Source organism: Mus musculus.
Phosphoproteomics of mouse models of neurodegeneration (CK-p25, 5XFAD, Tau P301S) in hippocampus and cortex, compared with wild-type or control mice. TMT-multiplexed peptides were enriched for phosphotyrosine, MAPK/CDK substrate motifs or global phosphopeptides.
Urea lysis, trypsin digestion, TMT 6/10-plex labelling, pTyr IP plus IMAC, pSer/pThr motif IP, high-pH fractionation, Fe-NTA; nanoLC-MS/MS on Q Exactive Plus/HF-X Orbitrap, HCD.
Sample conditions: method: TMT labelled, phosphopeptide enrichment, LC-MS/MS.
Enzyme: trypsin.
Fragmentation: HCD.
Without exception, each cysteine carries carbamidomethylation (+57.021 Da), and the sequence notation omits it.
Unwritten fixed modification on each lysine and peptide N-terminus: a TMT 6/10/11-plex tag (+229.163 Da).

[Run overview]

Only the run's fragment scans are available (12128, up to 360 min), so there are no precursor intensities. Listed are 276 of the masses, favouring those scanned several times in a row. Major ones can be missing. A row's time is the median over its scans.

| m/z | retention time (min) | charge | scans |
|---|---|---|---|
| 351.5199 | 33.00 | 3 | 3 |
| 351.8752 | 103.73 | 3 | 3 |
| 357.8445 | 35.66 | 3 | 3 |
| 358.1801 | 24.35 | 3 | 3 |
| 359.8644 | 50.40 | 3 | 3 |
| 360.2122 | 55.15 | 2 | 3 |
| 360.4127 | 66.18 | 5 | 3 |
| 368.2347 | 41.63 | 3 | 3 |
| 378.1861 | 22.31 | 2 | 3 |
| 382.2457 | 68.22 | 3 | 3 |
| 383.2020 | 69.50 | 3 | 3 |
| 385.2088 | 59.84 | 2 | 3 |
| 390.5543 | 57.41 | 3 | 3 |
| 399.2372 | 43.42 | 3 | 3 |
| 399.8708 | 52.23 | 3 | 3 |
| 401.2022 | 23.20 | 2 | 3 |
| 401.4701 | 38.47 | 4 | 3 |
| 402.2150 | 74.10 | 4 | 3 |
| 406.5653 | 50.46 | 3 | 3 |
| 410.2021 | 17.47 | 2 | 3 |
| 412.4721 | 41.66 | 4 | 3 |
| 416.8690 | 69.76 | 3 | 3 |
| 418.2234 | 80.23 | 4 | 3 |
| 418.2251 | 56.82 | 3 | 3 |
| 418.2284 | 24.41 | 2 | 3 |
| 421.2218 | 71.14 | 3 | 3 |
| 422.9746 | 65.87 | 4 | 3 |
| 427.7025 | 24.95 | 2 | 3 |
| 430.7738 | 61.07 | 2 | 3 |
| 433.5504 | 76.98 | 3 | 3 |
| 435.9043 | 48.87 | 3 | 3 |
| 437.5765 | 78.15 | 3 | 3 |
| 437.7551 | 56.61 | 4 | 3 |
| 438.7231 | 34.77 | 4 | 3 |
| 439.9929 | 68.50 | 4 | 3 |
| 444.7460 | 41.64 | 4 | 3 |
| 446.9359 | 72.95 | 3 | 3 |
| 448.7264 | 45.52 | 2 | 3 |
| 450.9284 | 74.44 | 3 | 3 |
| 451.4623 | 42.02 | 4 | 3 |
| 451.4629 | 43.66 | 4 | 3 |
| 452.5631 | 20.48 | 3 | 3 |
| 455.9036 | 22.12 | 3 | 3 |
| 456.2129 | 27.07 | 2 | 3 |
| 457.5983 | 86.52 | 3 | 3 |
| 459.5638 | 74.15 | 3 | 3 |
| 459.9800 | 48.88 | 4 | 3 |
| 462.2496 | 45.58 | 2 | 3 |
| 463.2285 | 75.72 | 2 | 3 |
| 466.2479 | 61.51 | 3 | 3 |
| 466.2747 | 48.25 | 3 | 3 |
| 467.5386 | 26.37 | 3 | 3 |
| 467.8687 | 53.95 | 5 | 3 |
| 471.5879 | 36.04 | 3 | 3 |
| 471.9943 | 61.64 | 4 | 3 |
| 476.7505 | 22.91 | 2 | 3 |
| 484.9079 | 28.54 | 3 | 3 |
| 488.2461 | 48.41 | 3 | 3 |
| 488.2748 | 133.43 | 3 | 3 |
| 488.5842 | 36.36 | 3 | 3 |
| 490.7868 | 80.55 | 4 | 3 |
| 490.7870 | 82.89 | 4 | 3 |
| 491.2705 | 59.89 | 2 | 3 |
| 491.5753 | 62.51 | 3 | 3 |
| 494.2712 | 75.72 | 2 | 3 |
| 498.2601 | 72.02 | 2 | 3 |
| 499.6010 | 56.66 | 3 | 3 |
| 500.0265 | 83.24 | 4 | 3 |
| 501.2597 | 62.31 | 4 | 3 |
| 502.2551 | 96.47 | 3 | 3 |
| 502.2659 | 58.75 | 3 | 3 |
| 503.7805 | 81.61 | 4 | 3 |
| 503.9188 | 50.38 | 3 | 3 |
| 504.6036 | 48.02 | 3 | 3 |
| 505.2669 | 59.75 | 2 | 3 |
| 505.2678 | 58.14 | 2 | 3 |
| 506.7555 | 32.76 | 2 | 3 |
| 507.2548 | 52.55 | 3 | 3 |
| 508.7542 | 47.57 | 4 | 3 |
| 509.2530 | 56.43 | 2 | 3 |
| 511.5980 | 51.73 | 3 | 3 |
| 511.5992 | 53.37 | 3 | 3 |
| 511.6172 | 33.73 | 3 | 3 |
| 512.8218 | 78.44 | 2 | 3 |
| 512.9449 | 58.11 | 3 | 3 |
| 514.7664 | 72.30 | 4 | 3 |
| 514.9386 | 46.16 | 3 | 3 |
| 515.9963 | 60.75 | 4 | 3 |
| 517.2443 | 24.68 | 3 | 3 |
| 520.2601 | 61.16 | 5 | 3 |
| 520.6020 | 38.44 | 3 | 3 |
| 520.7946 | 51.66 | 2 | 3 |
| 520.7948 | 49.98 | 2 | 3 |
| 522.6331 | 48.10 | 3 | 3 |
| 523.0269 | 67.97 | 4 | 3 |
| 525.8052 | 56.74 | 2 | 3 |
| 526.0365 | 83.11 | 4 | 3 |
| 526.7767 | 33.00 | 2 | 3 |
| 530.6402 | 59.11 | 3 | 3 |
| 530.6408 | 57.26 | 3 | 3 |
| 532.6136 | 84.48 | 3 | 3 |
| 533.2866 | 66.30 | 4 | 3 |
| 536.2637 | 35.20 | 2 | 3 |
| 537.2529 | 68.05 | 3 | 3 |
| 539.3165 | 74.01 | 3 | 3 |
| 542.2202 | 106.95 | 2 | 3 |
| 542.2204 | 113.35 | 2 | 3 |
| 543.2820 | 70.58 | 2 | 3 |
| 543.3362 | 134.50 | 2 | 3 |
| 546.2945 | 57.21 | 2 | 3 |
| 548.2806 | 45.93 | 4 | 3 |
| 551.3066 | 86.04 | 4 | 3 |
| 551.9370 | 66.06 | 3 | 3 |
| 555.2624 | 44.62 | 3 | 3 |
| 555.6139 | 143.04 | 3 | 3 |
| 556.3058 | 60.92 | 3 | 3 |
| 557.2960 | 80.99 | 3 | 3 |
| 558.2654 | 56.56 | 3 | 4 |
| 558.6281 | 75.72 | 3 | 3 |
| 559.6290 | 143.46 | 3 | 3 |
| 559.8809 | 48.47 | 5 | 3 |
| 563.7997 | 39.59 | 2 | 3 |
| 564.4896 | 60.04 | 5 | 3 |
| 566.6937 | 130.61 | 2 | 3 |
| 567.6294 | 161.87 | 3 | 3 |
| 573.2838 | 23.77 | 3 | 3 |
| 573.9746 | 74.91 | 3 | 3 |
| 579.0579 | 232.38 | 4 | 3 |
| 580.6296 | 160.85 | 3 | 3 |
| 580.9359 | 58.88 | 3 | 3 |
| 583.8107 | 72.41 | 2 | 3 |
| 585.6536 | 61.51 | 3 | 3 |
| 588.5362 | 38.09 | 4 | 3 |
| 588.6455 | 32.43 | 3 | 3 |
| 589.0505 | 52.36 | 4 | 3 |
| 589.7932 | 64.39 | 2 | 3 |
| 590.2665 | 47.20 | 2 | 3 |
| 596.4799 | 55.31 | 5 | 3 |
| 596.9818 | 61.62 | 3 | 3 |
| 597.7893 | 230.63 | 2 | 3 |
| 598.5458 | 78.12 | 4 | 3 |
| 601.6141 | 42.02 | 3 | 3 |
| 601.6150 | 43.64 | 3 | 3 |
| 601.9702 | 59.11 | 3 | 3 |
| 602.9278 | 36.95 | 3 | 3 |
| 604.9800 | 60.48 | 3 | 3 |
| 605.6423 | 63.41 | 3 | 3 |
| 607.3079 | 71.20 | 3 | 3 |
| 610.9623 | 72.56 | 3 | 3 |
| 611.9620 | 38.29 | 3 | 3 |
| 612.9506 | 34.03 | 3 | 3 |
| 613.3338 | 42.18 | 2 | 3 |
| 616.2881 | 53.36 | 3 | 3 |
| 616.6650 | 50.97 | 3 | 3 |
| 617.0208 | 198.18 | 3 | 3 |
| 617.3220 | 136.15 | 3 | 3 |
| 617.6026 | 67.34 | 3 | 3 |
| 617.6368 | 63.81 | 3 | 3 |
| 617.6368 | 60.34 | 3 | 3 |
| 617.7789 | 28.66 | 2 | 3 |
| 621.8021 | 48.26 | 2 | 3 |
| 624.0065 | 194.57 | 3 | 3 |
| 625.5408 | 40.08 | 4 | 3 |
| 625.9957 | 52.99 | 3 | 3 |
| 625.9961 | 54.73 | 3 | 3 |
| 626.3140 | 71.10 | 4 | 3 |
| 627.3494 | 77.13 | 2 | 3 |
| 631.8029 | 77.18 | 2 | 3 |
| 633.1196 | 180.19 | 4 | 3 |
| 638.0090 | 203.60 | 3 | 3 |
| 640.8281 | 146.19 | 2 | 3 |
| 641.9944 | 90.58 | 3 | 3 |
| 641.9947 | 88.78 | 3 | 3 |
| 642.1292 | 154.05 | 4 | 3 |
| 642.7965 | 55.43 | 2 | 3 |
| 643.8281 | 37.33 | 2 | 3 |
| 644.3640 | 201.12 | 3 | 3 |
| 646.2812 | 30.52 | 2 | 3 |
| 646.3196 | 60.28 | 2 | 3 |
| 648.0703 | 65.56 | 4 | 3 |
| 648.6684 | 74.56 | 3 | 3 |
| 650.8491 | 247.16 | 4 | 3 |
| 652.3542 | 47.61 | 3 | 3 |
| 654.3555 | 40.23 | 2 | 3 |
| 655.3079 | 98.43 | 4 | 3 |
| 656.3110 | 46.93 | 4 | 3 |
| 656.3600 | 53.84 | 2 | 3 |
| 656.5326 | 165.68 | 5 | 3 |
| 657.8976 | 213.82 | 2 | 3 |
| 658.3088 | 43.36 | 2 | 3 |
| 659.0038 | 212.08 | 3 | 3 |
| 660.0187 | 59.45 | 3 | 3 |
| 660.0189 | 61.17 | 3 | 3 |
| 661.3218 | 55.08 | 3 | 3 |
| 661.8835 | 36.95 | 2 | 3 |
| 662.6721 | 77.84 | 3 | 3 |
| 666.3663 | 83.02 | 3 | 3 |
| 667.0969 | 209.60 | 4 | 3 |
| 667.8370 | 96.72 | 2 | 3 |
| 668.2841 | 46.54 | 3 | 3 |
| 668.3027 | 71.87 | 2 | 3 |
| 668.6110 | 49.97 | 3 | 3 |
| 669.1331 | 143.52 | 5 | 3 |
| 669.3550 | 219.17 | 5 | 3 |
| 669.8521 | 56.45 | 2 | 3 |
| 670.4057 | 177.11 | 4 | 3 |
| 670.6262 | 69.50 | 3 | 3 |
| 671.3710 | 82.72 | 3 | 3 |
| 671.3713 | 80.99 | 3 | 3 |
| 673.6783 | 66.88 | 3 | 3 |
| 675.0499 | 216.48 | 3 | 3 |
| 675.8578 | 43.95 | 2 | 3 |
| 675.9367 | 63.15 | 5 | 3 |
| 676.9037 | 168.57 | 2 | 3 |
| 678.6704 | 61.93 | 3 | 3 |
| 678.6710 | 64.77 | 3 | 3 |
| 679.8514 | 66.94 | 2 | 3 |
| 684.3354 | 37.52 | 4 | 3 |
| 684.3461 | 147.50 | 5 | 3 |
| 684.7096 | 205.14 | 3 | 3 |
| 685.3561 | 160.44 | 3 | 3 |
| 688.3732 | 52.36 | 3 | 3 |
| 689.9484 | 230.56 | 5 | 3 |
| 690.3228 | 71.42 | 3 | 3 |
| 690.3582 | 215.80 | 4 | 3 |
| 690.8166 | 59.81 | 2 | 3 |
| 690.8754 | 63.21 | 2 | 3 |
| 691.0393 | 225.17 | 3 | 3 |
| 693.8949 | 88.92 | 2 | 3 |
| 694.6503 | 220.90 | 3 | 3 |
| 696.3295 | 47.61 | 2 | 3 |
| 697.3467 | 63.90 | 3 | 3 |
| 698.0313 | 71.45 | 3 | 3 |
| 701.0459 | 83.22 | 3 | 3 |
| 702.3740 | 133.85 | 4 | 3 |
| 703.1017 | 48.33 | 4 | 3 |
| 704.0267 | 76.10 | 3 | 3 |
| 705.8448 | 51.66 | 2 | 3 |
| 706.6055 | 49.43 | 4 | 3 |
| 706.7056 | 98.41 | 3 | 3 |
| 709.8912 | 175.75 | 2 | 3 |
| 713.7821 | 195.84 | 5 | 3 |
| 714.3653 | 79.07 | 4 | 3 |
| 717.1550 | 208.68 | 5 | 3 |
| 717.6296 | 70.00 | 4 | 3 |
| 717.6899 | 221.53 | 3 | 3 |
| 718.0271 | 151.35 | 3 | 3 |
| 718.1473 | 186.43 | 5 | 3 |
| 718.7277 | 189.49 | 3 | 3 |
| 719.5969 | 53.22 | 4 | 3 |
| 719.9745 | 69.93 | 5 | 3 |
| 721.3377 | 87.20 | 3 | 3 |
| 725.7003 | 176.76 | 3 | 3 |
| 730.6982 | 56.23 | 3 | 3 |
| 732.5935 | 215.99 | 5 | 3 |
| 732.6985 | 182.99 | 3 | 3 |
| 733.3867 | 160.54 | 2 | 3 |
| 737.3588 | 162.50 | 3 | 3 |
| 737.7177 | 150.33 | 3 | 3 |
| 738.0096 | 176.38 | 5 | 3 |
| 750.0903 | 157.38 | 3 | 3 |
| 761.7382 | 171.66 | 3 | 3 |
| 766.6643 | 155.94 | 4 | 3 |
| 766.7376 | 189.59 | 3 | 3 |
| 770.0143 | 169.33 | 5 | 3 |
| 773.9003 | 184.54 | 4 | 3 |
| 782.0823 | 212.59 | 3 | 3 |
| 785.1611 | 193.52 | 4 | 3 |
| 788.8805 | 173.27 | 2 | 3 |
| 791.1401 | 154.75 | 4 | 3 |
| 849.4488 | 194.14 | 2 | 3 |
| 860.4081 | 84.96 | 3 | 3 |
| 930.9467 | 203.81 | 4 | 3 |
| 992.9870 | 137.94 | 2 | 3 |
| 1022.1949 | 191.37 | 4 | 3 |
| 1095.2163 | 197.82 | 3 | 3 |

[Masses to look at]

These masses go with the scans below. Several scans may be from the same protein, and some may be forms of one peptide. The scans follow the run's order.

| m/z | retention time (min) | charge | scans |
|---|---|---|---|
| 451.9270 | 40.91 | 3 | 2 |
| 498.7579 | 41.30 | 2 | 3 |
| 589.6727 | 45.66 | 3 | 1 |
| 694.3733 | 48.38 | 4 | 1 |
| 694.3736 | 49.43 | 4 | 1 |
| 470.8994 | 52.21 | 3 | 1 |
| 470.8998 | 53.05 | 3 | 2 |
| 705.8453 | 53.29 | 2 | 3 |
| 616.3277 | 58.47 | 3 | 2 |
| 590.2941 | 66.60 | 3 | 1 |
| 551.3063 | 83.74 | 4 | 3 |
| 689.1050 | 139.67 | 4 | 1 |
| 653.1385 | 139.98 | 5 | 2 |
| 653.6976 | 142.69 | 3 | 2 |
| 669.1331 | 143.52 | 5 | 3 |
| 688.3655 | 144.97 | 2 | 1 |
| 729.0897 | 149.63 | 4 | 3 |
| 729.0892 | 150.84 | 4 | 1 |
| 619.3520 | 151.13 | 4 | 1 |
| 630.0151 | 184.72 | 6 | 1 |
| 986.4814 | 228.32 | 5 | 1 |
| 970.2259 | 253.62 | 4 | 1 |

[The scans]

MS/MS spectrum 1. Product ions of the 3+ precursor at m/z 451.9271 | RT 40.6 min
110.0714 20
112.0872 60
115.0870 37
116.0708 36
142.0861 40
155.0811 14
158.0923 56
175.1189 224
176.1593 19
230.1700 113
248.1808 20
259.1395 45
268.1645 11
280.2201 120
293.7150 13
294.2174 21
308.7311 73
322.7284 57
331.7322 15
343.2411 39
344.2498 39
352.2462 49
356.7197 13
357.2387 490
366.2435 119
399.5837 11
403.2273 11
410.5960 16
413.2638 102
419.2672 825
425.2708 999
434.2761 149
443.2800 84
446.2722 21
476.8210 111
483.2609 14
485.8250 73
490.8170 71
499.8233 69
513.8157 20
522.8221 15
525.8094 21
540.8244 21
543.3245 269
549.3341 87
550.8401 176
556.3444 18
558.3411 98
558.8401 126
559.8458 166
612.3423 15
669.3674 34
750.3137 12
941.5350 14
Possible identities: {"KGS[+79.9663]PGLTR": "99%"}
From: PEX5-related protein (Pex5l, Q8C437)
Peaks accounted for: immonium R-NH3 = 112.0872; internal PG = 155.0811; y1-NH3 = 158.0923; y1 = 175.1189; intact tag = 230.1700; y2-NH3 = 259.1395; internal PGL = 268.1645; b1++ = 294.2174; b2++ = 322.7284; b3-H3PO4++ = 357.2387; p-H3PO4+++ = 419.2672; b5-H3PO4++ = 434.2761; y4 = 446.2722; b5++ = 483.2609; b6-H3PO4++ = 490.8170; y5 = 543.3245; y6-H3PO4 = 612.3423; y7-H3PO4 = 669.3674; y7-NH3 = 750.3137

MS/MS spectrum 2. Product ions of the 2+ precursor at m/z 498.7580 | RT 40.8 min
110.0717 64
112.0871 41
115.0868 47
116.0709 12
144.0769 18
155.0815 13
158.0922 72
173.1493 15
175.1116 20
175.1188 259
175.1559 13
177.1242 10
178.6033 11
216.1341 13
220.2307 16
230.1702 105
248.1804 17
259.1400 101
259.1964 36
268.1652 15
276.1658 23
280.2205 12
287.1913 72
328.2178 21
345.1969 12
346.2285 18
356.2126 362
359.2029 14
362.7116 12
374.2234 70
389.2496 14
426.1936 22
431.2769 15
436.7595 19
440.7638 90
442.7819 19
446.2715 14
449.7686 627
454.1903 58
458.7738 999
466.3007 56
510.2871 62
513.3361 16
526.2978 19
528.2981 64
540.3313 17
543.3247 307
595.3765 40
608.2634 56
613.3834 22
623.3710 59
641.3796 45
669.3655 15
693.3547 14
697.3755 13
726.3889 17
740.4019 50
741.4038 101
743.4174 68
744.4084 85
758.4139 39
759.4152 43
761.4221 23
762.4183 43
Relative to scan 1, this peptide measures about 357.26 Da lighter. Recurring here: scan 1's y1, y4 and y5.
Possible identities: {"GS[+79.9663]PGLTR": "99%"}
From: PEX5-related protein (Pex5l, Q8C437)
Peaks accounted for: immonium R-NH3 = 112.0871; internal PG = 155.0815; y1-NH3 = 158.0922; y1 = 175.1188; intact tag = 230.1702; y2-NH3 = 259.1400; a1 = 259.1964; internal PGL = 268.1652; y2 = 276.1658; b1 = 287.1913; b2-H3PO4 = 356.2126; y3 = 389.2496; a2 = 426.1936; y4 = 446.2715; p-H3PO4++ = 449.7686; b2 = 454.1903; b4-H3PO4 = 510.2871; y5-NH3 = 526.2978; y5 = 543.3247; b4 = 608.2634; b5-H3PO4 = 623.3710

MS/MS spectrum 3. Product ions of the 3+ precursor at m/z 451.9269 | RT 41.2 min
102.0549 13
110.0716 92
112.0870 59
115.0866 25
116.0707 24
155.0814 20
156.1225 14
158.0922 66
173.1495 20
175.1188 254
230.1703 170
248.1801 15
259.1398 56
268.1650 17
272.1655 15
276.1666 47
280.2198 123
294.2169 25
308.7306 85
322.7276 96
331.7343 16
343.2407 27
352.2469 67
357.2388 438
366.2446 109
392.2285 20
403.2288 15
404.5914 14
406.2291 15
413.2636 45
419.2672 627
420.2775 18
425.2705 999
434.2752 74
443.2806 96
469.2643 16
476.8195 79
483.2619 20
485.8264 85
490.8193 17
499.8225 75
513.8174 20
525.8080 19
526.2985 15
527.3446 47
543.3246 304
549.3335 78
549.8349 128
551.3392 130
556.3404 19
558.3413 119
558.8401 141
Same precursor as scan 1. The peaks in common include scan 1's b1++, b2++, b5++, y1 and y5.
Possible identities: {"KGS[+79.9663]PGLTR": "99%"}
From: PEX5-related protein (Pex5l, Q8C437)
Peaks accounted for: immonium R-NH3 = 112.0870; internal PG = 155.0814; y1-NH3 = 158.0922; y1 = 175.1188; intact tag = 230.1703; y2-NH3 = 259.1398; internal PGL = 268.1650; y5++ = 272.1655; y2 = 276.1666; b1++ = 294.2169; b2++ = 322.7276; b3-H3PO4++ = 357.2388; b3++ = 406.2291; p-H3PO4+++ = 419.2672; b5-H3PO4++ = 434.2752; b5++ = 483.2619; b6-H3PO4++ = 490.8193; y5-NH3 = 526.2985; y5 = 543.3246

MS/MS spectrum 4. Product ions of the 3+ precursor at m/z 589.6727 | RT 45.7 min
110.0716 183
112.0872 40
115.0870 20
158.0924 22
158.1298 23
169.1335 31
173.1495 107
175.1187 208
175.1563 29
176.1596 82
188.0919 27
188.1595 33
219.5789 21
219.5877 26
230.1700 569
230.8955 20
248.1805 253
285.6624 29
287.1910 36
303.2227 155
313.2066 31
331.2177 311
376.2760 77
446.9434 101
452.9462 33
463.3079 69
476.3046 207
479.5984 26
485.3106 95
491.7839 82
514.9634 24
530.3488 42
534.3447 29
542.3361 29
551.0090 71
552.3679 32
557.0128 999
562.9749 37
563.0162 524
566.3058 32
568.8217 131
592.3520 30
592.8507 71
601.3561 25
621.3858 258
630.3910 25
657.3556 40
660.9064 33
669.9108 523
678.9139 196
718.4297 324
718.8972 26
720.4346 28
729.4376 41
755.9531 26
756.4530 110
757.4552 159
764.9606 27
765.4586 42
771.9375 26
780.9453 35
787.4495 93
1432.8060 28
Possible identities: {"TPPKS[+79.9663]PSASK": "98%"}
From: Microtubule-associated protein tau (Mapt, P10637)
Peaks accounted for: intact tag = 230.1700; a1 = 303.2227; b1 = 331.2177; y1 = 376.2760; y2 = 463.3079; b5-H3PO4++ = 476.3046; y9+++ = 479.5984; y3 = 534.3447; internal PPK = 552.3679; p-H3PO4+++ = 557.0128; y9-H3PO4++ = 669.9108; y5 = 718.4297; y9++ = 718.8972; y6-H3PO4 = 787.4495

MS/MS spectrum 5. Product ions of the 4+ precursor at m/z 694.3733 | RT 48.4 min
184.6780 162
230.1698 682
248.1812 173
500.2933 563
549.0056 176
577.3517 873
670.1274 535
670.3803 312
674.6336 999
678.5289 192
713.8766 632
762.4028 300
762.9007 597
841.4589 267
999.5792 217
Possible identities: {"TT[+79.9663]PSPKTPPGSGEPPKSGER": "30%", "TTPS[+79.9663]PKTPPGSGEPPKSGER": "20%", "TTPSPKT[+79.9663]PPGSGEPPKSGER": "5%", "T[+79.9663]TPSPKTPPGSGEPPKSGER": "5%", "none of these": "40%"}
Positional isomers that this scan does not fully resolve.
From: Microtubule-associated protein tau (Mapt, P10637), if the peptide is right
Peaks accounted for, taking the likeliest candidate: intact tag = 230.1698; y7++ = 500.2933; b7-H3PO4++ = 577.3517; y12++ = 713.8766; y13++ = 762.4028; y7 = 999.5792

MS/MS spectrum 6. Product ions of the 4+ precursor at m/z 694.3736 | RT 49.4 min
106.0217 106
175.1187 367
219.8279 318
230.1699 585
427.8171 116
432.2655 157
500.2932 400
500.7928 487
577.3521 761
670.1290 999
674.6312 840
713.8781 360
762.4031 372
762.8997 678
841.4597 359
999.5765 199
Possible identities: {"TTPS[+79.9663]PKTPPGSGEPPKSGER": "65%", "TTPSPKT[+79.9663]PPGSGEPPKSGER": "25%"}
Positional isomers that this scan does not fully resolve.
From: Microtubule-associated protein tau (Mapt, P10637)
Peaks accounted for, taking the likeliest candidate: y1 = 175.1187; intact tag = 230.1699; b2 = 432.2655; y7++ = 500.2932; y7++ iso1 = 500.7928; b7-H3PO4++ = 577.3521; y12++ = 713.8781; y13++ = 762.4031; y13++ iso1 = 762.8997; y7 = 999.5765

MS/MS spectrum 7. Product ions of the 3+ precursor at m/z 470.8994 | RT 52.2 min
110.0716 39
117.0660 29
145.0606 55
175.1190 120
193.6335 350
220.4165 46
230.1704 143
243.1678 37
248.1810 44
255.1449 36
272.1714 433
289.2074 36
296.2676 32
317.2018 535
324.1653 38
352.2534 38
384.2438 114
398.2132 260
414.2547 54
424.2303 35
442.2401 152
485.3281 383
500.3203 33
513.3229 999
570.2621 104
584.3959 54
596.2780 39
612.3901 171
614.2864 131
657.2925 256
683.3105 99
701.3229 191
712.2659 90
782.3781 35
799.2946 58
Possible identities: {"SPVVSGDTS[+79.9663]PR": "90%", "SPVVSGDT[+79.9663]SPR": "10%"}
Positional isomers that this scan does not fully resolve.
From: Microtubule-associated protein tau (Mapt, P10637)
Peaks accounted for, taking the likeliest candidate: internal SG-CO = 117.0660; internal SG = 145.0606; y1 = 175.1190; intact tag = 230.1704; y2-NH3 = 255.1449; y2 = 272.1714; a1 = 289.2074; b1 = 317.2018; b2 = 414.2547; y4-H3PO4 = 442.2401; a3 = 485.3281; b3 = 513.3229; a4 = 584.3959; b4 = 612.3901; y6-H3PO4 = 614.2864; y7-H3PO4 = 701.3229; y6 = 712.2659; y7 = 799.2946

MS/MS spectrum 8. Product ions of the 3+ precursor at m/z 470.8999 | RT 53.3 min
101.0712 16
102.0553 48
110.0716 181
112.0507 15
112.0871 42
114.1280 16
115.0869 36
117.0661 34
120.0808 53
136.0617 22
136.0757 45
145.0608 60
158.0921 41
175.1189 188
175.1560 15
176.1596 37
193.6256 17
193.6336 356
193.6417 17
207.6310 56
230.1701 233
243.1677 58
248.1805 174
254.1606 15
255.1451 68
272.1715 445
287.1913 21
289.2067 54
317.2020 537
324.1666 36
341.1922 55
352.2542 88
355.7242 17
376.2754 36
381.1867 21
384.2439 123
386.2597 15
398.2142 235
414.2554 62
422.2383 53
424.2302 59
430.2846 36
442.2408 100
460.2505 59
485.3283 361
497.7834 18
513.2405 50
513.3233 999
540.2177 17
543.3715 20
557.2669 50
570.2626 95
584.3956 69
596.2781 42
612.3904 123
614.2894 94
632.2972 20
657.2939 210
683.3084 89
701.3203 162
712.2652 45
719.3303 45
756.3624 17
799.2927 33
The same precursor as scan 7. Recurring here: that scan's b1, b2, b3, b4, y1, y2, y6 and y7.
Possible identities: {"SPVVSGDTS[+79.9663]PR": "98%"}
From: Microtubule-associated protein tau (Mapt, P10637)
Peaks accounted for: immonium R-NH3 = 112.0871; internal SG-CO = 117.0661; internal SG = 145.0608; y1-NH3 = 158.0921; y1 = 175.1189; intact tag = 230.1701; y2-H2O = 254.1606; y2-NH3 = 255.1451; y2 = 272.1715; a1 = 289.2067; b1 = 317.2020; y3-H3PO4 = 341.1922; a2 = 386.2597; b2 = 414.2554; y4-H3PO4 = 442.2408; a3 = 485.3283; b3 = 513.3233; y4 = 540.2177; y5-H3PO4 = 557.2669; a4 = 584.3956; b4 = 612.3904; y6-H3PO4 = 614.2894; y7-H3PO4 = 701.3203; y6 = 712.2652; y7 = 799.2927

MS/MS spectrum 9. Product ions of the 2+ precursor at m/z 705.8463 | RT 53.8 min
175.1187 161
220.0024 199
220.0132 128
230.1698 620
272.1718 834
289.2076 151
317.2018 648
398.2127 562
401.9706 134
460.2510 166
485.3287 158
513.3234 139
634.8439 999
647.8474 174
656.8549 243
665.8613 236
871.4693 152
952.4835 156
The same neutral mass as scan 8, at another charge and at about the same time. Shared peaks include scan 8's b1, b3, y1 and y2.
Possible identities: {"SPVVSGDTS[+79.9663]PR": "70%", "SPVVS[+79.9663]GDTSPR": "25%"}
Positional isomers that this scan does not fully resolve.
From: Microtubule-associated protein tau (Mapt, P10637)
Peaks accounted for, taking the likeliest candidate: y1 = 175.1187; intact tag = 230.1698; y2 = 272.1718; a1 = 289.2076; b1 = 317.2018; a3 = 485.3287; b3 = 513.3234; p-H3PO4++ = 656.8549; b7 = 871.4693

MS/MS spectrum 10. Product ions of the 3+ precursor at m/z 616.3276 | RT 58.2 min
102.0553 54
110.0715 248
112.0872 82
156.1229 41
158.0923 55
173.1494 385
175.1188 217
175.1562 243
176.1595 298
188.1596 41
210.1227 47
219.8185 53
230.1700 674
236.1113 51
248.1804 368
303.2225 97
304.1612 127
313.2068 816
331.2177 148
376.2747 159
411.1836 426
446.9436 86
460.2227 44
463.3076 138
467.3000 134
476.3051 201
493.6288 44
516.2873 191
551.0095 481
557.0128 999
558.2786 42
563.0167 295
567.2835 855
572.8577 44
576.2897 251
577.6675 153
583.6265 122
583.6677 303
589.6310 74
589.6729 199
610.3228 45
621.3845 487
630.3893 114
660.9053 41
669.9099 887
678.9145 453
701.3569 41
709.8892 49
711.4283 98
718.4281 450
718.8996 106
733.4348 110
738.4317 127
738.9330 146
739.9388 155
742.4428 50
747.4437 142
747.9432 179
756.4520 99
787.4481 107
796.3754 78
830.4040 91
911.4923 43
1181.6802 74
Against scan 4, the neutral mass is about 79.96 Da heavier. Recurring here: scan 4's y1, y2, y5 and y9++. Moved by the same mass: scan 4's b1 to 411.1836.
Possible identities: {"T[+79.9663]PPKS[+79.9663]PSASK": "99%"}
From: Microtubule-associated protein tau (Mapt, P10637)
Peaks accounted for: intact tag = 230.1700; y1 = 376.2747; b1 = 411.1836; y2 = 463.3076; b5-H3PO4++ = 516.2873; y7-H3PO4++ = 572.8577; p-H3PO4+++ = 583.6677; p-H2O+++ = 610.3228; y9-H3PO4++ = 669.9099; y9-H2O++ = 709.8892; y5 = 718.4281; y9++ = 718.8996; y6-H3PO4 = 787.4481

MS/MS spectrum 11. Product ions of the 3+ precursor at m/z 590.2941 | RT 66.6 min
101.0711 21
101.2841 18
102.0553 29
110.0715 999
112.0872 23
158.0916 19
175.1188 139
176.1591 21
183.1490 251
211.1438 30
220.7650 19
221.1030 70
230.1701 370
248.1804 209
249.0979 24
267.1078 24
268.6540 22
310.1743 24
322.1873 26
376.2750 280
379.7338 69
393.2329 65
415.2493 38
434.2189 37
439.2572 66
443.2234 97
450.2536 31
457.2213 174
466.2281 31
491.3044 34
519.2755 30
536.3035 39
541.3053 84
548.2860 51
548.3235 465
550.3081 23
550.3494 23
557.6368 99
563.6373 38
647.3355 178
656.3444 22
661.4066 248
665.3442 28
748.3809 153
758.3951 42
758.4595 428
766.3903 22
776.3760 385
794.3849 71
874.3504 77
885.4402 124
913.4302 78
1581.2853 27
Possible identities: {"YGS[+79.9663]QEHPIGDK": "99%"}
From: Ras GTPase-activating protein 3 (Rasa3, Q60790)
Peaks accounted for: immonium Q = 101.0711; immonium E = 102.0553; immonium H = 110.0715; internal PI-CO = 183.1490; internal PI = 211.1438; intact tag = 230.1701; internal EH-H2O = 249.0979; internal EH = 267.1078; y1 = 376.2750; y5++ = 379.7338; b1 = 393.2329; y6-H2O++ = 439.2572; b2 = 450.2536; b6-H3PO4++ = 457.2213; y2 = 491.3044; b3-H3PO4 = 519.2755; y3 = 548.3235; p-H3PO4+++ = 557.6368; b4-H3PO4 = 647.3355; y4 = 661.4066; y5 = 758.4595; b5-H3PO4 = 776.3760; b5 = 874.3504; b6-H3PO4 = 913.4302

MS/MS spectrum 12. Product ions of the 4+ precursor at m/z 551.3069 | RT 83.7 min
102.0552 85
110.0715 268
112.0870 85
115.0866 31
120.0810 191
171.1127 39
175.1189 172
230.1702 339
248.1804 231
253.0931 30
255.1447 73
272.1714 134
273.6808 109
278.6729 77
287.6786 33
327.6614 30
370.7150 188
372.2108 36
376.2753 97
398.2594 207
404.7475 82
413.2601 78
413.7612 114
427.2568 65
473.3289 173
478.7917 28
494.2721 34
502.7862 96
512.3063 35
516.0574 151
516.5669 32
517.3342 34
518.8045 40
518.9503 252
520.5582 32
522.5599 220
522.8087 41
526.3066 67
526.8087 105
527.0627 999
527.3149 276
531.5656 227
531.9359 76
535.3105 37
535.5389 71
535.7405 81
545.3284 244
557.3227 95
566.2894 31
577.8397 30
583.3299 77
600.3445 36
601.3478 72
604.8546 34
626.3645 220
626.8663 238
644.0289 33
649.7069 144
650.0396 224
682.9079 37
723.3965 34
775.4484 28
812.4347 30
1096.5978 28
Possible identities: {"SRTPS[+79.9663]LPTPPTREPK": "50%", "SRT[+79.9663]PSLPTPPTREPK": "35%", "S[+79.9663]RTPSLPTPPTREPK": "15%"}
Positional isomers that this scan does not fully resolve.
From: Microtubule-associated protein tau (Mapt, P10637)
Peaks accounted for, taking the likeliest candidate: immonium E = 102.0552; immonium R-NH3 = 112.0870; intact tag = 230.1702; b3-H2O++ = 278.6729; b3++ = 287.6786; b5-H3PO4++ = 370.7150; y1 = 376.2753; b6-H3PO4++ = 427.2568; y2 = 473.3289; y6++ = 478.7917; y7-NH3++ = 518.8045; b8-H3PO4++ = 526.3066; p-H3PO4++++ = 526.8087; y7++ = 527.3149; b3-NH3 = 557.3227; b8-H2O++ = 566.2894; y8++ = 577.8397; y9++ = 626.3645; y9++ iso1 = 626.8663; y10++ = 682.9079

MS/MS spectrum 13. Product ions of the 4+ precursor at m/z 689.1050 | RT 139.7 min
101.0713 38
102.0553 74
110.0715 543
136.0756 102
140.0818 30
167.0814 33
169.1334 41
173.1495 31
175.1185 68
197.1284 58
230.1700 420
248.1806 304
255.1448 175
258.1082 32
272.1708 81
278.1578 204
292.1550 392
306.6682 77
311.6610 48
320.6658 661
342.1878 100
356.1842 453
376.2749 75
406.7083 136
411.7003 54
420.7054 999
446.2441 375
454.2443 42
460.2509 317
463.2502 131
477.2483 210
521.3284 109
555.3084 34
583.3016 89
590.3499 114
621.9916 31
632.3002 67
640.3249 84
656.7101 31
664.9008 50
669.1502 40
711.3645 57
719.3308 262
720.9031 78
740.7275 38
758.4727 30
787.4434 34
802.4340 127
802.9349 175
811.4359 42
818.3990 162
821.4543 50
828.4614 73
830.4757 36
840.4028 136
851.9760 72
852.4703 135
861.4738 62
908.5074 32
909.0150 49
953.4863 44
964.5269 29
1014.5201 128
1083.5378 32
Possible identities: {"TDHGAEIVYKS[+79.9663]PVVSGDTSPR": "99%"}
From: Microtubule-associated protein tau (Mapt, P10637)
Peaks accounted for: immonium E = 102.0553; immonium H = 110.0715; immonium Y = 136.0756; internal PV-CO = 169.1334; y1 = 175.1185; internal PV = 197.1284; intact tag = 230.1700; y2-NH3 = 255.1448; internal GAE = 258.1082; y2 = 272.1708; b3++ = 292.1550; b4-H2O++ = 311.6610; b4++ = 320.6658; b5++ = 356.1842; b6-H2O++ = 411.7003; b6++ = 420.7054; b2 = 446.2441; y4 = 460.2509; b7++ = 477.2483; internal YK = 521.3284; a3 = 555.3084; b3 = 583.3016; y6 = 632.3002; b4 = 640.3249; b5 = 711.3645; y7 = 719.3308; y12-H3PO4++ = 720.9031; y13-H3PO4++ = 802.4340; y13-H3PO4++ iso1 = 802.9349; y8 = 818.3990; b11-H3PO4++ = 821.4543; b6 = 840.4028; y14-H3PO4++ = 851.9760; y14-H3PO4++ iso1 = 852.4703; y15-H3PO4++ = 908.5074; y15-H3PO4++ iso1 = 909.0150; b7 = 953.4863; y10 = 1014.5201; y11-H3PO4 = 1083.5378

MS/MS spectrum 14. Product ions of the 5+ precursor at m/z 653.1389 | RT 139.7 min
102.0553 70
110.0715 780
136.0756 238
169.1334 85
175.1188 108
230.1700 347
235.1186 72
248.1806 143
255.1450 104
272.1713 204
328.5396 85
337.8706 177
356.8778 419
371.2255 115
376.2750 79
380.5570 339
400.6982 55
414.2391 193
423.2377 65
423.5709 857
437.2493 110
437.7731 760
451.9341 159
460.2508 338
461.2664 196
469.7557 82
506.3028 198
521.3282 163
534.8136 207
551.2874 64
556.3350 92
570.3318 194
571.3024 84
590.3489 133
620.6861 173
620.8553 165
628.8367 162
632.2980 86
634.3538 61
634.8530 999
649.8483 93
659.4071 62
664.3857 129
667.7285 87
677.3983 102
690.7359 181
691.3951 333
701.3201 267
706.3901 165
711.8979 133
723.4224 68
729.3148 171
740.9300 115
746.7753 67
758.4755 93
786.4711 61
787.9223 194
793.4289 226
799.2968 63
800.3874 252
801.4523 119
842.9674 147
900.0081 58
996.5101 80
Compared with scan 13, this peptide measures about 508.27 Da heavier. The peaks in common include that scan's y1, y2, y4 and y6.
Possible identities: {"AKTDHGAEIVYKS[+79.9663]PVVS[+79.9663]GDTSPR": "90%", "AKTDHGAEIVY[+79.9663]KSPVVS[+79.9663]GDTSPR": "10%"}
Positional isomers that this scan does not fully resolve.
From: Microtubule-associated protein tau (Mapt, P10637)
Peaks accounted for, taking the likeliest candidate: immonium E = 102.0553; immonium H = 110.0715; immonium Y = 136.0756; y1 = 175.1188; intact tag = 230.1700; y2-NH3 = 255.1450; y2 = 272.1713; b5+++ = 337.8706; b6+++ = 356.8778; b7+++ = 380.5570; y8-H3PO4++ = 400.6982; b8+++ = 423.5709; b4++ = 437.7731; y4 = 460.2508; b9+++ = 461.2664; b5++ = 506.3028; internal YK = 521.3282; b6++ = 534.8136; b7++ = 570.3318; y6 = 632.2980; b8++ = 634.8530; b12+++ = 667.7285; b9++ = 691.3951; y7-H3PO4 = 701.3201; b10++ = 740.9300; y7 = 799.2968; y8-H3PO4 = 800.3874; y10-H3PO4 = 996.5101

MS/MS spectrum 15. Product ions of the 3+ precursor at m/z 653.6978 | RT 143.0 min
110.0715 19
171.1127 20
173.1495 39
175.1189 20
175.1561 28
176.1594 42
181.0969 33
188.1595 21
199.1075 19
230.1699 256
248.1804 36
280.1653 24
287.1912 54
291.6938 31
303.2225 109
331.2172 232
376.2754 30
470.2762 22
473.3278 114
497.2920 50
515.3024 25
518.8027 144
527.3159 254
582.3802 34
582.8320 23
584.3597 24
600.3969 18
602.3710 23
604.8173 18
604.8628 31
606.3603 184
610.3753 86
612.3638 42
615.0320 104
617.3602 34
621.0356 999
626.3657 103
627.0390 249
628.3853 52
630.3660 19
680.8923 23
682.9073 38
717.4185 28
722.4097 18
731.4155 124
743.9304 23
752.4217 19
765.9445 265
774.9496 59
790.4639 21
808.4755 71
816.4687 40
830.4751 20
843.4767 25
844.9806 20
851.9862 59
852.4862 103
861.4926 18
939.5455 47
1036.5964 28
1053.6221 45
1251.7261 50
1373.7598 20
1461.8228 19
Possible identities: {"TPSLPT[+79.9663]PPTREPK": "75%", "TPS[+79.9663]LPTPPTREPK": "25%"}
Positional isomers that this scan does not fully resolve.
From: Microtubule-associated protein tau (Mapt, P10637)
Peaks accounted for, taking the likeliest candidate: internal PT-CO = 171.1127; internal PT-H2O = 181.0969; internal PT = 199.1075; intact tag = 230.1699; a1 = 303.2225; b1 = 331.2172; y1 = 376.2754; y6-NH3++ = 470.2762; y2 = 473.3278; b3-H2O = 497.2920; b3 = 515.3024; y7-NH3++ = 518.8027; y7++ = 527.3159; y3-H2O = 584.3597; y3 = 602.3710; b4-H2O = 610.3753; y9-H3PO4++ = 617.3602; p-H3PO4+++ = 621.0356; b4 = 628.3853; b10-H3PO4++ = 630.3660; y11-H3PO4++ = 717.4185; y12-H3PO4++ = 765.9445; b6-H3PO4 = 808.4755; y6-NH3 = 939.5455; y7-NH3 = 1036.5964; y7 = 1053.6221

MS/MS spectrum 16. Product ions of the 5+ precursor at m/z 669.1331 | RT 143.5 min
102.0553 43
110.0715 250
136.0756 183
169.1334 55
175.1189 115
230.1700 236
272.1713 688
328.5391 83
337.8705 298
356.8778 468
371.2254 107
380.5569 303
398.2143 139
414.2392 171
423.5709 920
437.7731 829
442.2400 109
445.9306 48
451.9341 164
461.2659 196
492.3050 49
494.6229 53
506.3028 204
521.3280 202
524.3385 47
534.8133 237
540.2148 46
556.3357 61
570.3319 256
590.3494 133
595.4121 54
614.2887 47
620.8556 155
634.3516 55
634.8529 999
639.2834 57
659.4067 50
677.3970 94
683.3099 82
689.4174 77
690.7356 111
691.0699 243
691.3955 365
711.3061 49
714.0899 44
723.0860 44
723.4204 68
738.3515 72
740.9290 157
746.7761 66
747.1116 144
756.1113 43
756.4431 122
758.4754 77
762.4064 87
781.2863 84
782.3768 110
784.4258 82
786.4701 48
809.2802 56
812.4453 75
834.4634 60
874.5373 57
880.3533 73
Against scan 14, the neutral mass is about 79.97 Da heavier. Recurring here: that scan's b7+++, b8++, b8+++, b9++, b9+++, b10++, y1 and y2. Moved by the same mass: scan 14's y4 to 540.2148.
Possible identities: {"AKTDHGAEIVYKS[+79.9663]PVVS[+79.9663]GDTS[+79.9663]PR": "80%", "AKTDHGAEIVY[+79.9663]KSPVVS[+79.9663]GDTS[+79.9663]PR": "10%", "AKTDHGAEIVYKS[+79.9663]PVVS[+79.9663]GDT[+79.9663]SPR": "10%"}
Positional isomers that this scan does not fully resolve.
From: Microtubule-associated protein tau (Mapt, P10637)
Peaks accounted for, taking the likeliest candidate: immonium E = 102.0553; immonium H = 110.0715; immonium Y = 136.0756; y1 = 175.1189; intact tag = 230.1700; y2 = 272.1713; b5+++ = 337.8705; b6+++ = 356.8778; b7+++ = 380.5569; b8+++ = 423.5709; b4++ = 437.7731; y4-H3PO4 = 442.2400; b9+++ = 461.2659; b5++ = 506.3028; internal YK = 521.3280; b6++ = 534.8133; y4 = 540.2148; b7++ = 570.3319; y6-H3PO4 = 614.2887; b8++ = 634.8529; b9++ = 691.3955; b10++ = 740.9290; y7-H3PO4 = 781.2863; b4 = 874.5373; y8-H3PO4 = 880.3533

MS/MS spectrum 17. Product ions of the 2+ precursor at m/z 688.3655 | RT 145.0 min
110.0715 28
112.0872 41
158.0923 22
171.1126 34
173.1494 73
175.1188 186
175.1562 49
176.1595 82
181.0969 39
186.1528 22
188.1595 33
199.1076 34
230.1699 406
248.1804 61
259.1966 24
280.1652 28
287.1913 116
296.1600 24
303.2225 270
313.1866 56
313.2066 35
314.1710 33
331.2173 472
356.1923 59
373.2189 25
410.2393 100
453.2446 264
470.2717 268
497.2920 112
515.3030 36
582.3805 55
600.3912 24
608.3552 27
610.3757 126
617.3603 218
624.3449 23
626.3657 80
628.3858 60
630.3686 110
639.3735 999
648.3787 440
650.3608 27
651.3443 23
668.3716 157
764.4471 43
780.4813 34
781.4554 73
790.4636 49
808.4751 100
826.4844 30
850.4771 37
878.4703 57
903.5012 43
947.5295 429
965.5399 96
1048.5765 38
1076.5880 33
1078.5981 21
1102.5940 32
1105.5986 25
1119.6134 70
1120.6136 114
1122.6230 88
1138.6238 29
Possible identities: {"TPS[+79.9663]LPTPPTR": "98%"}
From: Microtubule-associated protein tau (Mapt, P10637)
Peaks accounted for: immonium R-NH3 = 112.0872; y1-NH3 = 158.0923; internal PT-CO = 171.1126; y1 = 175.1188; internal PT-H2O = 181.0969; internal PT = 199.1076; intact tag = 230.1699; internal PTP = 296.1600; a1 = 303.2225; b1 = 331.2173; y3-NH3 = 356.1923; y3 = 373.2189; y4-NH3 = 453.2446; y4 = 470.2717; b3-H3PO4 = 497.2920; b4-H3PO4 = 610.3757; p-H3PO4++ = 639.3735; y6-H2O = 650.3608; y6-NH3 = 651.3443; y6 = 668.3716; y7 = 781.4554; b6-H3PO4 = 808.4751; y8-H3PO4 = 850.4771; y9-H3PO4 = 947.5295

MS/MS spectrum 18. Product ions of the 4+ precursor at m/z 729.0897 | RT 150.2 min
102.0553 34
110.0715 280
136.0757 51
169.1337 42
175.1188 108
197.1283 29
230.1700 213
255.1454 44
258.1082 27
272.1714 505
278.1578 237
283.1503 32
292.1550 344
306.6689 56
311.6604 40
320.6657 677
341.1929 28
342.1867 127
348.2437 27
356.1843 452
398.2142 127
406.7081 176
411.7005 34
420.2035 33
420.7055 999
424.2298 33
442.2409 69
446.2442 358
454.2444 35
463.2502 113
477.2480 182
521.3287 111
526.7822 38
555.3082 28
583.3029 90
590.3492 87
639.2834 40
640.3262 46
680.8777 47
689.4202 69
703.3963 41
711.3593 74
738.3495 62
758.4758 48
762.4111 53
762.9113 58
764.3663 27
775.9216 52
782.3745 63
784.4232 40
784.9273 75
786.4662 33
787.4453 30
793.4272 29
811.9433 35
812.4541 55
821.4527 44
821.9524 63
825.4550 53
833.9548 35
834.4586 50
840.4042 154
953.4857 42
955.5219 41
Relative to scan 13, this peptide measures about 159.94 Da heavier. Recurring here: that scan's b5, b5++, b6, b6++, b7, b7++, y1 and y2.
Possible identities: {"TDHGAEIVYKS[+79.9663]PVVS[+79.9663]GDTS[+79.9663]PR": "90%"}
From: Microtubule-associated protein tau (Mapt, P10637)
Peaks accounted for: immonium E = 102.0553; immonium H = 110.0715; immonium Y = 136.0757; internal PV-CO = 169.1337; y1 = 175.1188; internal PV = 197.1283; intact tag = 230.1700; y2-NH3 = 255.1454; internal GAE = 258.1082; y2 = 272.1714; b3-H2O++ = 283.1503; b3++ = 292.1550; b4-H2O++ = 311.6604; b4++ = 320.6657; y3-H3PO4 = 341.1929; b5++ = 356.1843; b6-H2O++ = 411.7005; b6++ = 420.7055; y4-H3PO4 = 442.2409; b2 = 446.2442; b7++ = 477.2480; internal YK = 521.3287; b8++ = 526.7822; a3 = 555.3082; b3 = 583.3029; b4 = 640.3262; b5 = 711.3593; b11-H3PO4++ = 821.4527; b11-H3PO4++ iso1 = 821.9524; b6 = 840.4042; b7 = 953.4857

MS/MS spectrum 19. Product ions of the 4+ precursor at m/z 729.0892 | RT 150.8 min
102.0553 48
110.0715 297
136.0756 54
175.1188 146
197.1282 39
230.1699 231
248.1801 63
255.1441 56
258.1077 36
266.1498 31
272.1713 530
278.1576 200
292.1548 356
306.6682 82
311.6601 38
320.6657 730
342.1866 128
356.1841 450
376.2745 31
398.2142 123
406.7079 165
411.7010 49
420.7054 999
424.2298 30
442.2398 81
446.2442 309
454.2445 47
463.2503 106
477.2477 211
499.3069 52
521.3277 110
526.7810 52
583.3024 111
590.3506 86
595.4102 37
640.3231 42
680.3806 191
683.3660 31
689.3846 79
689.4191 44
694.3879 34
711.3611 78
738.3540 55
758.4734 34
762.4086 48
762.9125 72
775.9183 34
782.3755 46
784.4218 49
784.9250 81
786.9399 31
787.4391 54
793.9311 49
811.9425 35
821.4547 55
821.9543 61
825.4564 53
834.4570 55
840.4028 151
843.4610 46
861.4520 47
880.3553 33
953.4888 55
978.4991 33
Same precursor as scan 18. The peaks in common include that scan's b5++, b6, b6++, b7, b7++, b8++, y1 and y2.
Possible identities: {"TDHGAEIVYKS[+79.9663]PVVS[+79.9663]GDTS[+79.9663]PR": "90%", "TDHGAEIVYKS[+79.9663]PVVS[+79.9663]GDT[+79.9663]SPR": "5%"}
Positional isomers that this scan does not fully resolve.
From: Microtubule-associated protein tau (Mapt, P10637)
Peaks accounted for, taking the likeliest candidate: immonium E = 102.0553; immonium H = 110.0715; immonium Y = 136.0756; y1 = 175.1188; internal PV = 197.1282; intact tag = 230.1699; y2-NH3 = 255.1441; internal GAE = 258.1077; y2 = 272.1713; b3++ = 292.1548; b4-H2O++ = 311.6601; b4++ = 320.6657; b5++ = 356.1841; b6-H2O++ = 411.7010; b6++ = 420.7054; y4-H3PO4 = 442.2398; b2 = 446.2442; b7++ = 477.2477; internal YK = 521.3277; b8++ = 526.7810; b3 = 583.3024; b4 = 640.3231; a5 = 683.3660; b5 = 711.3611; b10++ = 786.9399; b10++ iso1 = 787.4391; b11-H3PO4++ = 821.4547; b11-H3PO4++ iso1 = 821.9543; b6 = 840.4028; y8-H3PO4 = 880.3553; b7 = 953.4888

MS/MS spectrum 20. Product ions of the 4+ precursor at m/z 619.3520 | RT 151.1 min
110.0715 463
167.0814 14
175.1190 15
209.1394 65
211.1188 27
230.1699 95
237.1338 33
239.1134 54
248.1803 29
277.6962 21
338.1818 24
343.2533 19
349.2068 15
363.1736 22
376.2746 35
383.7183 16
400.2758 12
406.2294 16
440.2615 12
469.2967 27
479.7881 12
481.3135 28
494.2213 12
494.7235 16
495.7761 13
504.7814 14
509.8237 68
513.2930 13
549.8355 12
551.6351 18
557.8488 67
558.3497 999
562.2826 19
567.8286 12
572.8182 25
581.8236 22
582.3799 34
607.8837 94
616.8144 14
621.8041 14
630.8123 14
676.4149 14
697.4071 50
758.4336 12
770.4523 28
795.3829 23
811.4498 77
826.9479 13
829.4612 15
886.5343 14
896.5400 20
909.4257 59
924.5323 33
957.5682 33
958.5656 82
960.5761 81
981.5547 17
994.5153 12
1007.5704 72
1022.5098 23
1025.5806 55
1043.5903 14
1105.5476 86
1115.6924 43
Possible identities: {"IGS[+79.9663]LDNITHVPGGGNKK": "99%"}
From: Microtubule-associated protein tau (Mapt, P10637)
Peaks accounted for: immonium H = 110.0715; internal HV-CO = 209.1394; internal TH-CO = 211.1188; intact tag = 230.1699; internal HV = 237.1338; internal TH = 239.1134; internal THV = 338.1818; b1 = 343.2533; y1 = 376.2746; b2 = 400.2758; b3-H3PO4 = 469.2967; y5++ = 481.3135; y6++ = 509.8237; y7-NH3++ = 549.8355; y7++ = 558.3497; b9-H3PO4++ = 581.8236; b4-H3PO4 = 582.3799; y8++ = 607.8837; b9-H2O++ = 621.8041; b9++ = 630.8123; y9++ = 676.4149; b5-H3PO4 = 697.4071; b5 = 795.3829; b6-H3PO4 = 811.4498; b6 = 909.4257; b7-H3PO4 = 924.5323; a7 = 994.5153; b7 = 1022.5098; b8-H3PO4 = 1025.5806; b8-H2O = 1105.5476; y7 = 1115.6924

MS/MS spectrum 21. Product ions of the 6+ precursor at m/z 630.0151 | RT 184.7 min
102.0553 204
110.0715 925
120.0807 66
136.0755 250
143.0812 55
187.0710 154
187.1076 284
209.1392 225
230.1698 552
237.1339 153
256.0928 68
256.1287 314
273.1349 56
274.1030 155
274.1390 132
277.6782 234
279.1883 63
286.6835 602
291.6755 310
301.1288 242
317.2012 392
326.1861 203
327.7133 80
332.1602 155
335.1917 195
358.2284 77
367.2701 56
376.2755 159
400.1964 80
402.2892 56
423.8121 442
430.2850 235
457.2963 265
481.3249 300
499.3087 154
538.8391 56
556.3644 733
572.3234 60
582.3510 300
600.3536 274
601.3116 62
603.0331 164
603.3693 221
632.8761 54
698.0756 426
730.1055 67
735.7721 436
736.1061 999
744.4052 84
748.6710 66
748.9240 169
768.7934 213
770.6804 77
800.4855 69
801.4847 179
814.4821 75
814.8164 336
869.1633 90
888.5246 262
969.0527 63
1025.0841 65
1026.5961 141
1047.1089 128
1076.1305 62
Possible identities: {"SLS[+79.9663]TSGESLYHVLGLDKNATSDDIKK": "75%", "SLST[+79.9663]SGESLYHVLGLDKNATSDDIKK": "10%", "SLSTS[+79.9663]GESLYHVLGLDKNATSDDIKK": "10%"}
Positional isomers that this scan does not fully resolve.
From: DnaJ homolog subfamily C member 5 (Dnajc5, P60904)
Peaks accounted for, taking the likeliest candidate: immonium E = 102.0553; immonium H = 110.0715; immonium Y = 136.0755; intact tag = 230.1698; internal SGE-H2O = 256.0928; internal SGE = 274.1030; b1 = 317.2012; y2++ = 367.2701; y1 = 376.2755; internal YHV = 400.1964; a2 = 402.2892; y3++ = 423.8121; b2 = 430.2850; y4++ = 481.3249; b3-H3PO4 = 499.3087; y5++ = 538.8391; y6++ = 582.3510; b4-H3PO4 = 600.3536; y10+++ = 603.0331; y10+++ iso1 = 603.3693; y7++ = 632.8761; y13+++ = 698.0756; y14+++ = 735.7721; y14+++ iso1 = 736.1061; b6-H3PO4 = 744.4052; y15+++ = 768.7934; y16+++ = 814.4821

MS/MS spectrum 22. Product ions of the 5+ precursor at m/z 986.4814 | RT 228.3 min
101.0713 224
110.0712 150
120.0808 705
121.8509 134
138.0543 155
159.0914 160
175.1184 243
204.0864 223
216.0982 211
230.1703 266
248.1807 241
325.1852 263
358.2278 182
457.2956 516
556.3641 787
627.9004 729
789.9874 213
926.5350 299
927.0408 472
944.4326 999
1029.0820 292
Possible identities: {"QVVPPFKPNISGEFGLDNFDSQFTNEPVQLT[+79.9663]PDDDDIVR": "45%", "QVVPPFKPNISGEFGLDNFDS[+79.9663]QFTNEPVQLTPDDDDIVR": "5%", "none of these": "50%"}
Positional isomers that this scan does not fully resolve.
From: Protein kinase C iota type (Prkci, Q62074), if the peptide is right
Peaks accounted for, taking the likeliest candidate: immonium Q = 101.0713; immonium F = 120.0808; y1 = 175.1184; internal SQ = 216.0982; intact tag = 230.1703; internal PNI = 325.1852; b1 = 358.2278; b2 = 457.2956; b3 = 556.3641; b7++ = 627.9004; b10++ = 789.9874; b13++ = 926.5350; b13++ iso1 = 927.0408; y8 = 944.4326

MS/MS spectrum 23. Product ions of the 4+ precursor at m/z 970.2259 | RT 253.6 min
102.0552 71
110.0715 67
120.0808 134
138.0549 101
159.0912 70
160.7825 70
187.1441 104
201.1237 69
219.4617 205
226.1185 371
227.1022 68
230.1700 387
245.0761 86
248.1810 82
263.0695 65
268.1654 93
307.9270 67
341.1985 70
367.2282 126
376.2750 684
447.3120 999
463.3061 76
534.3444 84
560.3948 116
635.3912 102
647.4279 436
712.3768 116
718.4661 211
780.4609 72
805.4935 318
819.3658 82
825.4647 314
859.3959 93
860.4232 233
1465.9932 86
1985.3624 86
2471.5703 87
Possible identities: {"HLSNVSS[+79.9663]TGSIDM[+15.9949]VDS[+79.9663]PQLATLADEVSASLAK": "15%", "HLSNVS[+79.9663]STGSIDM[+15.9949]VDS[+79.9663]PQLATLADEVSASLAK": "10%", "HLS[+79.9663]NVSSTGSIDM[+15.9949]VDS[+79.9663]PQLATLADEVSASLAK": "10%", "HLSNVSSTGS[+79.9663]IDM[+15.9949]VDS[+79.9663]PQLATLADEVSASLAK": "10%", "none of these": "55%"}
Positional isomers that this scan does not fully resolve.
From: Microtubule-associated protein tau (Mapt, P10637), if the peptide is right
Peaks accounted for, taking the likeliest candidate: immonium E = 102.0552; immonium H = 110.0715; internal LS = 201.1237; internal PQ = 226.1185; intact tag = 230.1700; internal DE = 245.0761; internal DM[+15.9949] = 263.0695; b4++ = 341.1985; b1 = 367.2282; y1 = 376.2750; y2 = 447.3120; y3 = 560.3948; y4 = 647.4279; y5 = 718.4661; b5 = 780.4609; y6 = 805.4935; b13-NH3++ = 819.3658

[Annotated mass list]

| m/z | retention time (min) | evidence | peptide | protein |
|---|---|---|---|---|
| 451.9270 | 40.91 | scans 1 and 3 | KGS[+79.9663]PGLTR | Pex5l |
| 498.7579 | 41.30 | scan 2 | GS[+79.9663]PGLTR | Pex5l |
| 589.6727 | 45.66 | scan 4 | TPPKS[+79.9663]PSASK | Mapt |
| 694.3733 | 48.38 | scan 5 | TT[+79.9663]PSPKTPPGSGEPPKSGER (only a guess) | Mapt, if the peptide is right |
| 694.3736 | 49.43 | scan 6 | TTPS[+79.9663]PKTPPGSGEPPKSGER (site uncertain) | Mapt |
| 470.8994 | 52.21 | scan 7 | SPVVSGDTS[+79.9663]PR (site uncertain) | Mapt |
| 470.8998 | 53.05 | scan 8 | SPVVSGDTS[+79.9663]PR | Mapt |
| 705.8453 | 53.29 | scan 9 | SPVVSGDTS[+79.9663]PR (site uncertain) | Mapt |
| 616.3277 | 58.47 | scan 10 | T[+79.9663]PPKS[+79.9663]PSASK | Mapt |
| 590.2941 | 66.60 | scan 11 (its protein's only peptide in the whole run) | YGS[+79.9663]QEHPIGDK | Rasa3 (rests on one peptide) |
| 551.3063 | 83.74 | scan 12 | SRTPS[+79.9663]LPTPPTREPK (site uncertain) | Mapt |
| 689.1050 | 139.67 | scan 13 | TDHGAEIVYKS[+79.9663]PVVSGDTSPR | Mapt |
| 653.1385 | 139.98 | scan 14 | AKTDHGAEIVYKS[+79.9663]PVVS[+79.9663]GDTSPR (site uncertain) | Mapt |
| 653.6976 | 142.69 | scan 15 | TPSLPT[+79.9663]PPTREPK (site uncertain) | Mapt |
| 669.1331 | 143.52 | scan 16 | AKTDHGAEIVYKS[+79.9663]PVVS[+79.9663]GDTS[+79.9663]PR (site uncertain) | Mapt |
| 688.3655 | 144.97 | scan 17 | TPS[+79.9663]LPTPPTR | Mapt |
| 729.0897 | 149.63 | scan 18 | TDHGAEIVYKS[+79.9663]PVVS[+79.9663]GDTS[+79.9663]PR | Mapt |
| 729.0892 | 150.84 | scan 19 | TDHGAEIVYKS[+79.9663]PVVS[+79.9663]GDTS[+79.9663]PR (site uncertain) | Mapt |
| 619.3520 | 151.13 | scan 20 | IGS[+79.9663]LDNITHVPGGGNKK | Mapt |
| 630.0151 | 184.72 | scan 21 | SLS[+79.9663]TSGESLYHVLGLDKNATSDDIKK (site uncertain) | Dnajc5 |
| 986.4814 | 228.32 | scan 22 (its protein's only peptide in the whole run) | QVVPPFKPNISGEFGLDNFDSQFTNEPVQLT[+79.9663]PDDDDIVR (only a guess) | Prkci, if the peptide is right (rests on one peptide) |
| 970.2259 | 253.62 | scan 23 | HLSNVSS[+79.9663]TGSIDM[+15.9949]VDS[+79.9663]PQLATLADEVSASLAK (only a guess) | Mapt, if the peptide is right |

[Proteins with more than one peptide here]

- Scans 1, 2 and 3: 2 peptides of PEX5-related protein (Pex5l, Q8C437). These scans cover residues 376-383 of its 567 residues.
- Scans 4, 6, 7, 8, 9, 10, 12, 13, 14, 15, 16, 17, 18, 19 and 20: 9 peptides of Microtubule-associated protein tau (Mapt, P10637). These scans cover residues 467-486, 502-516, 523-532, 646-662 and 676-698 of its 733 residues. Scans 5 and 23 may belong here too.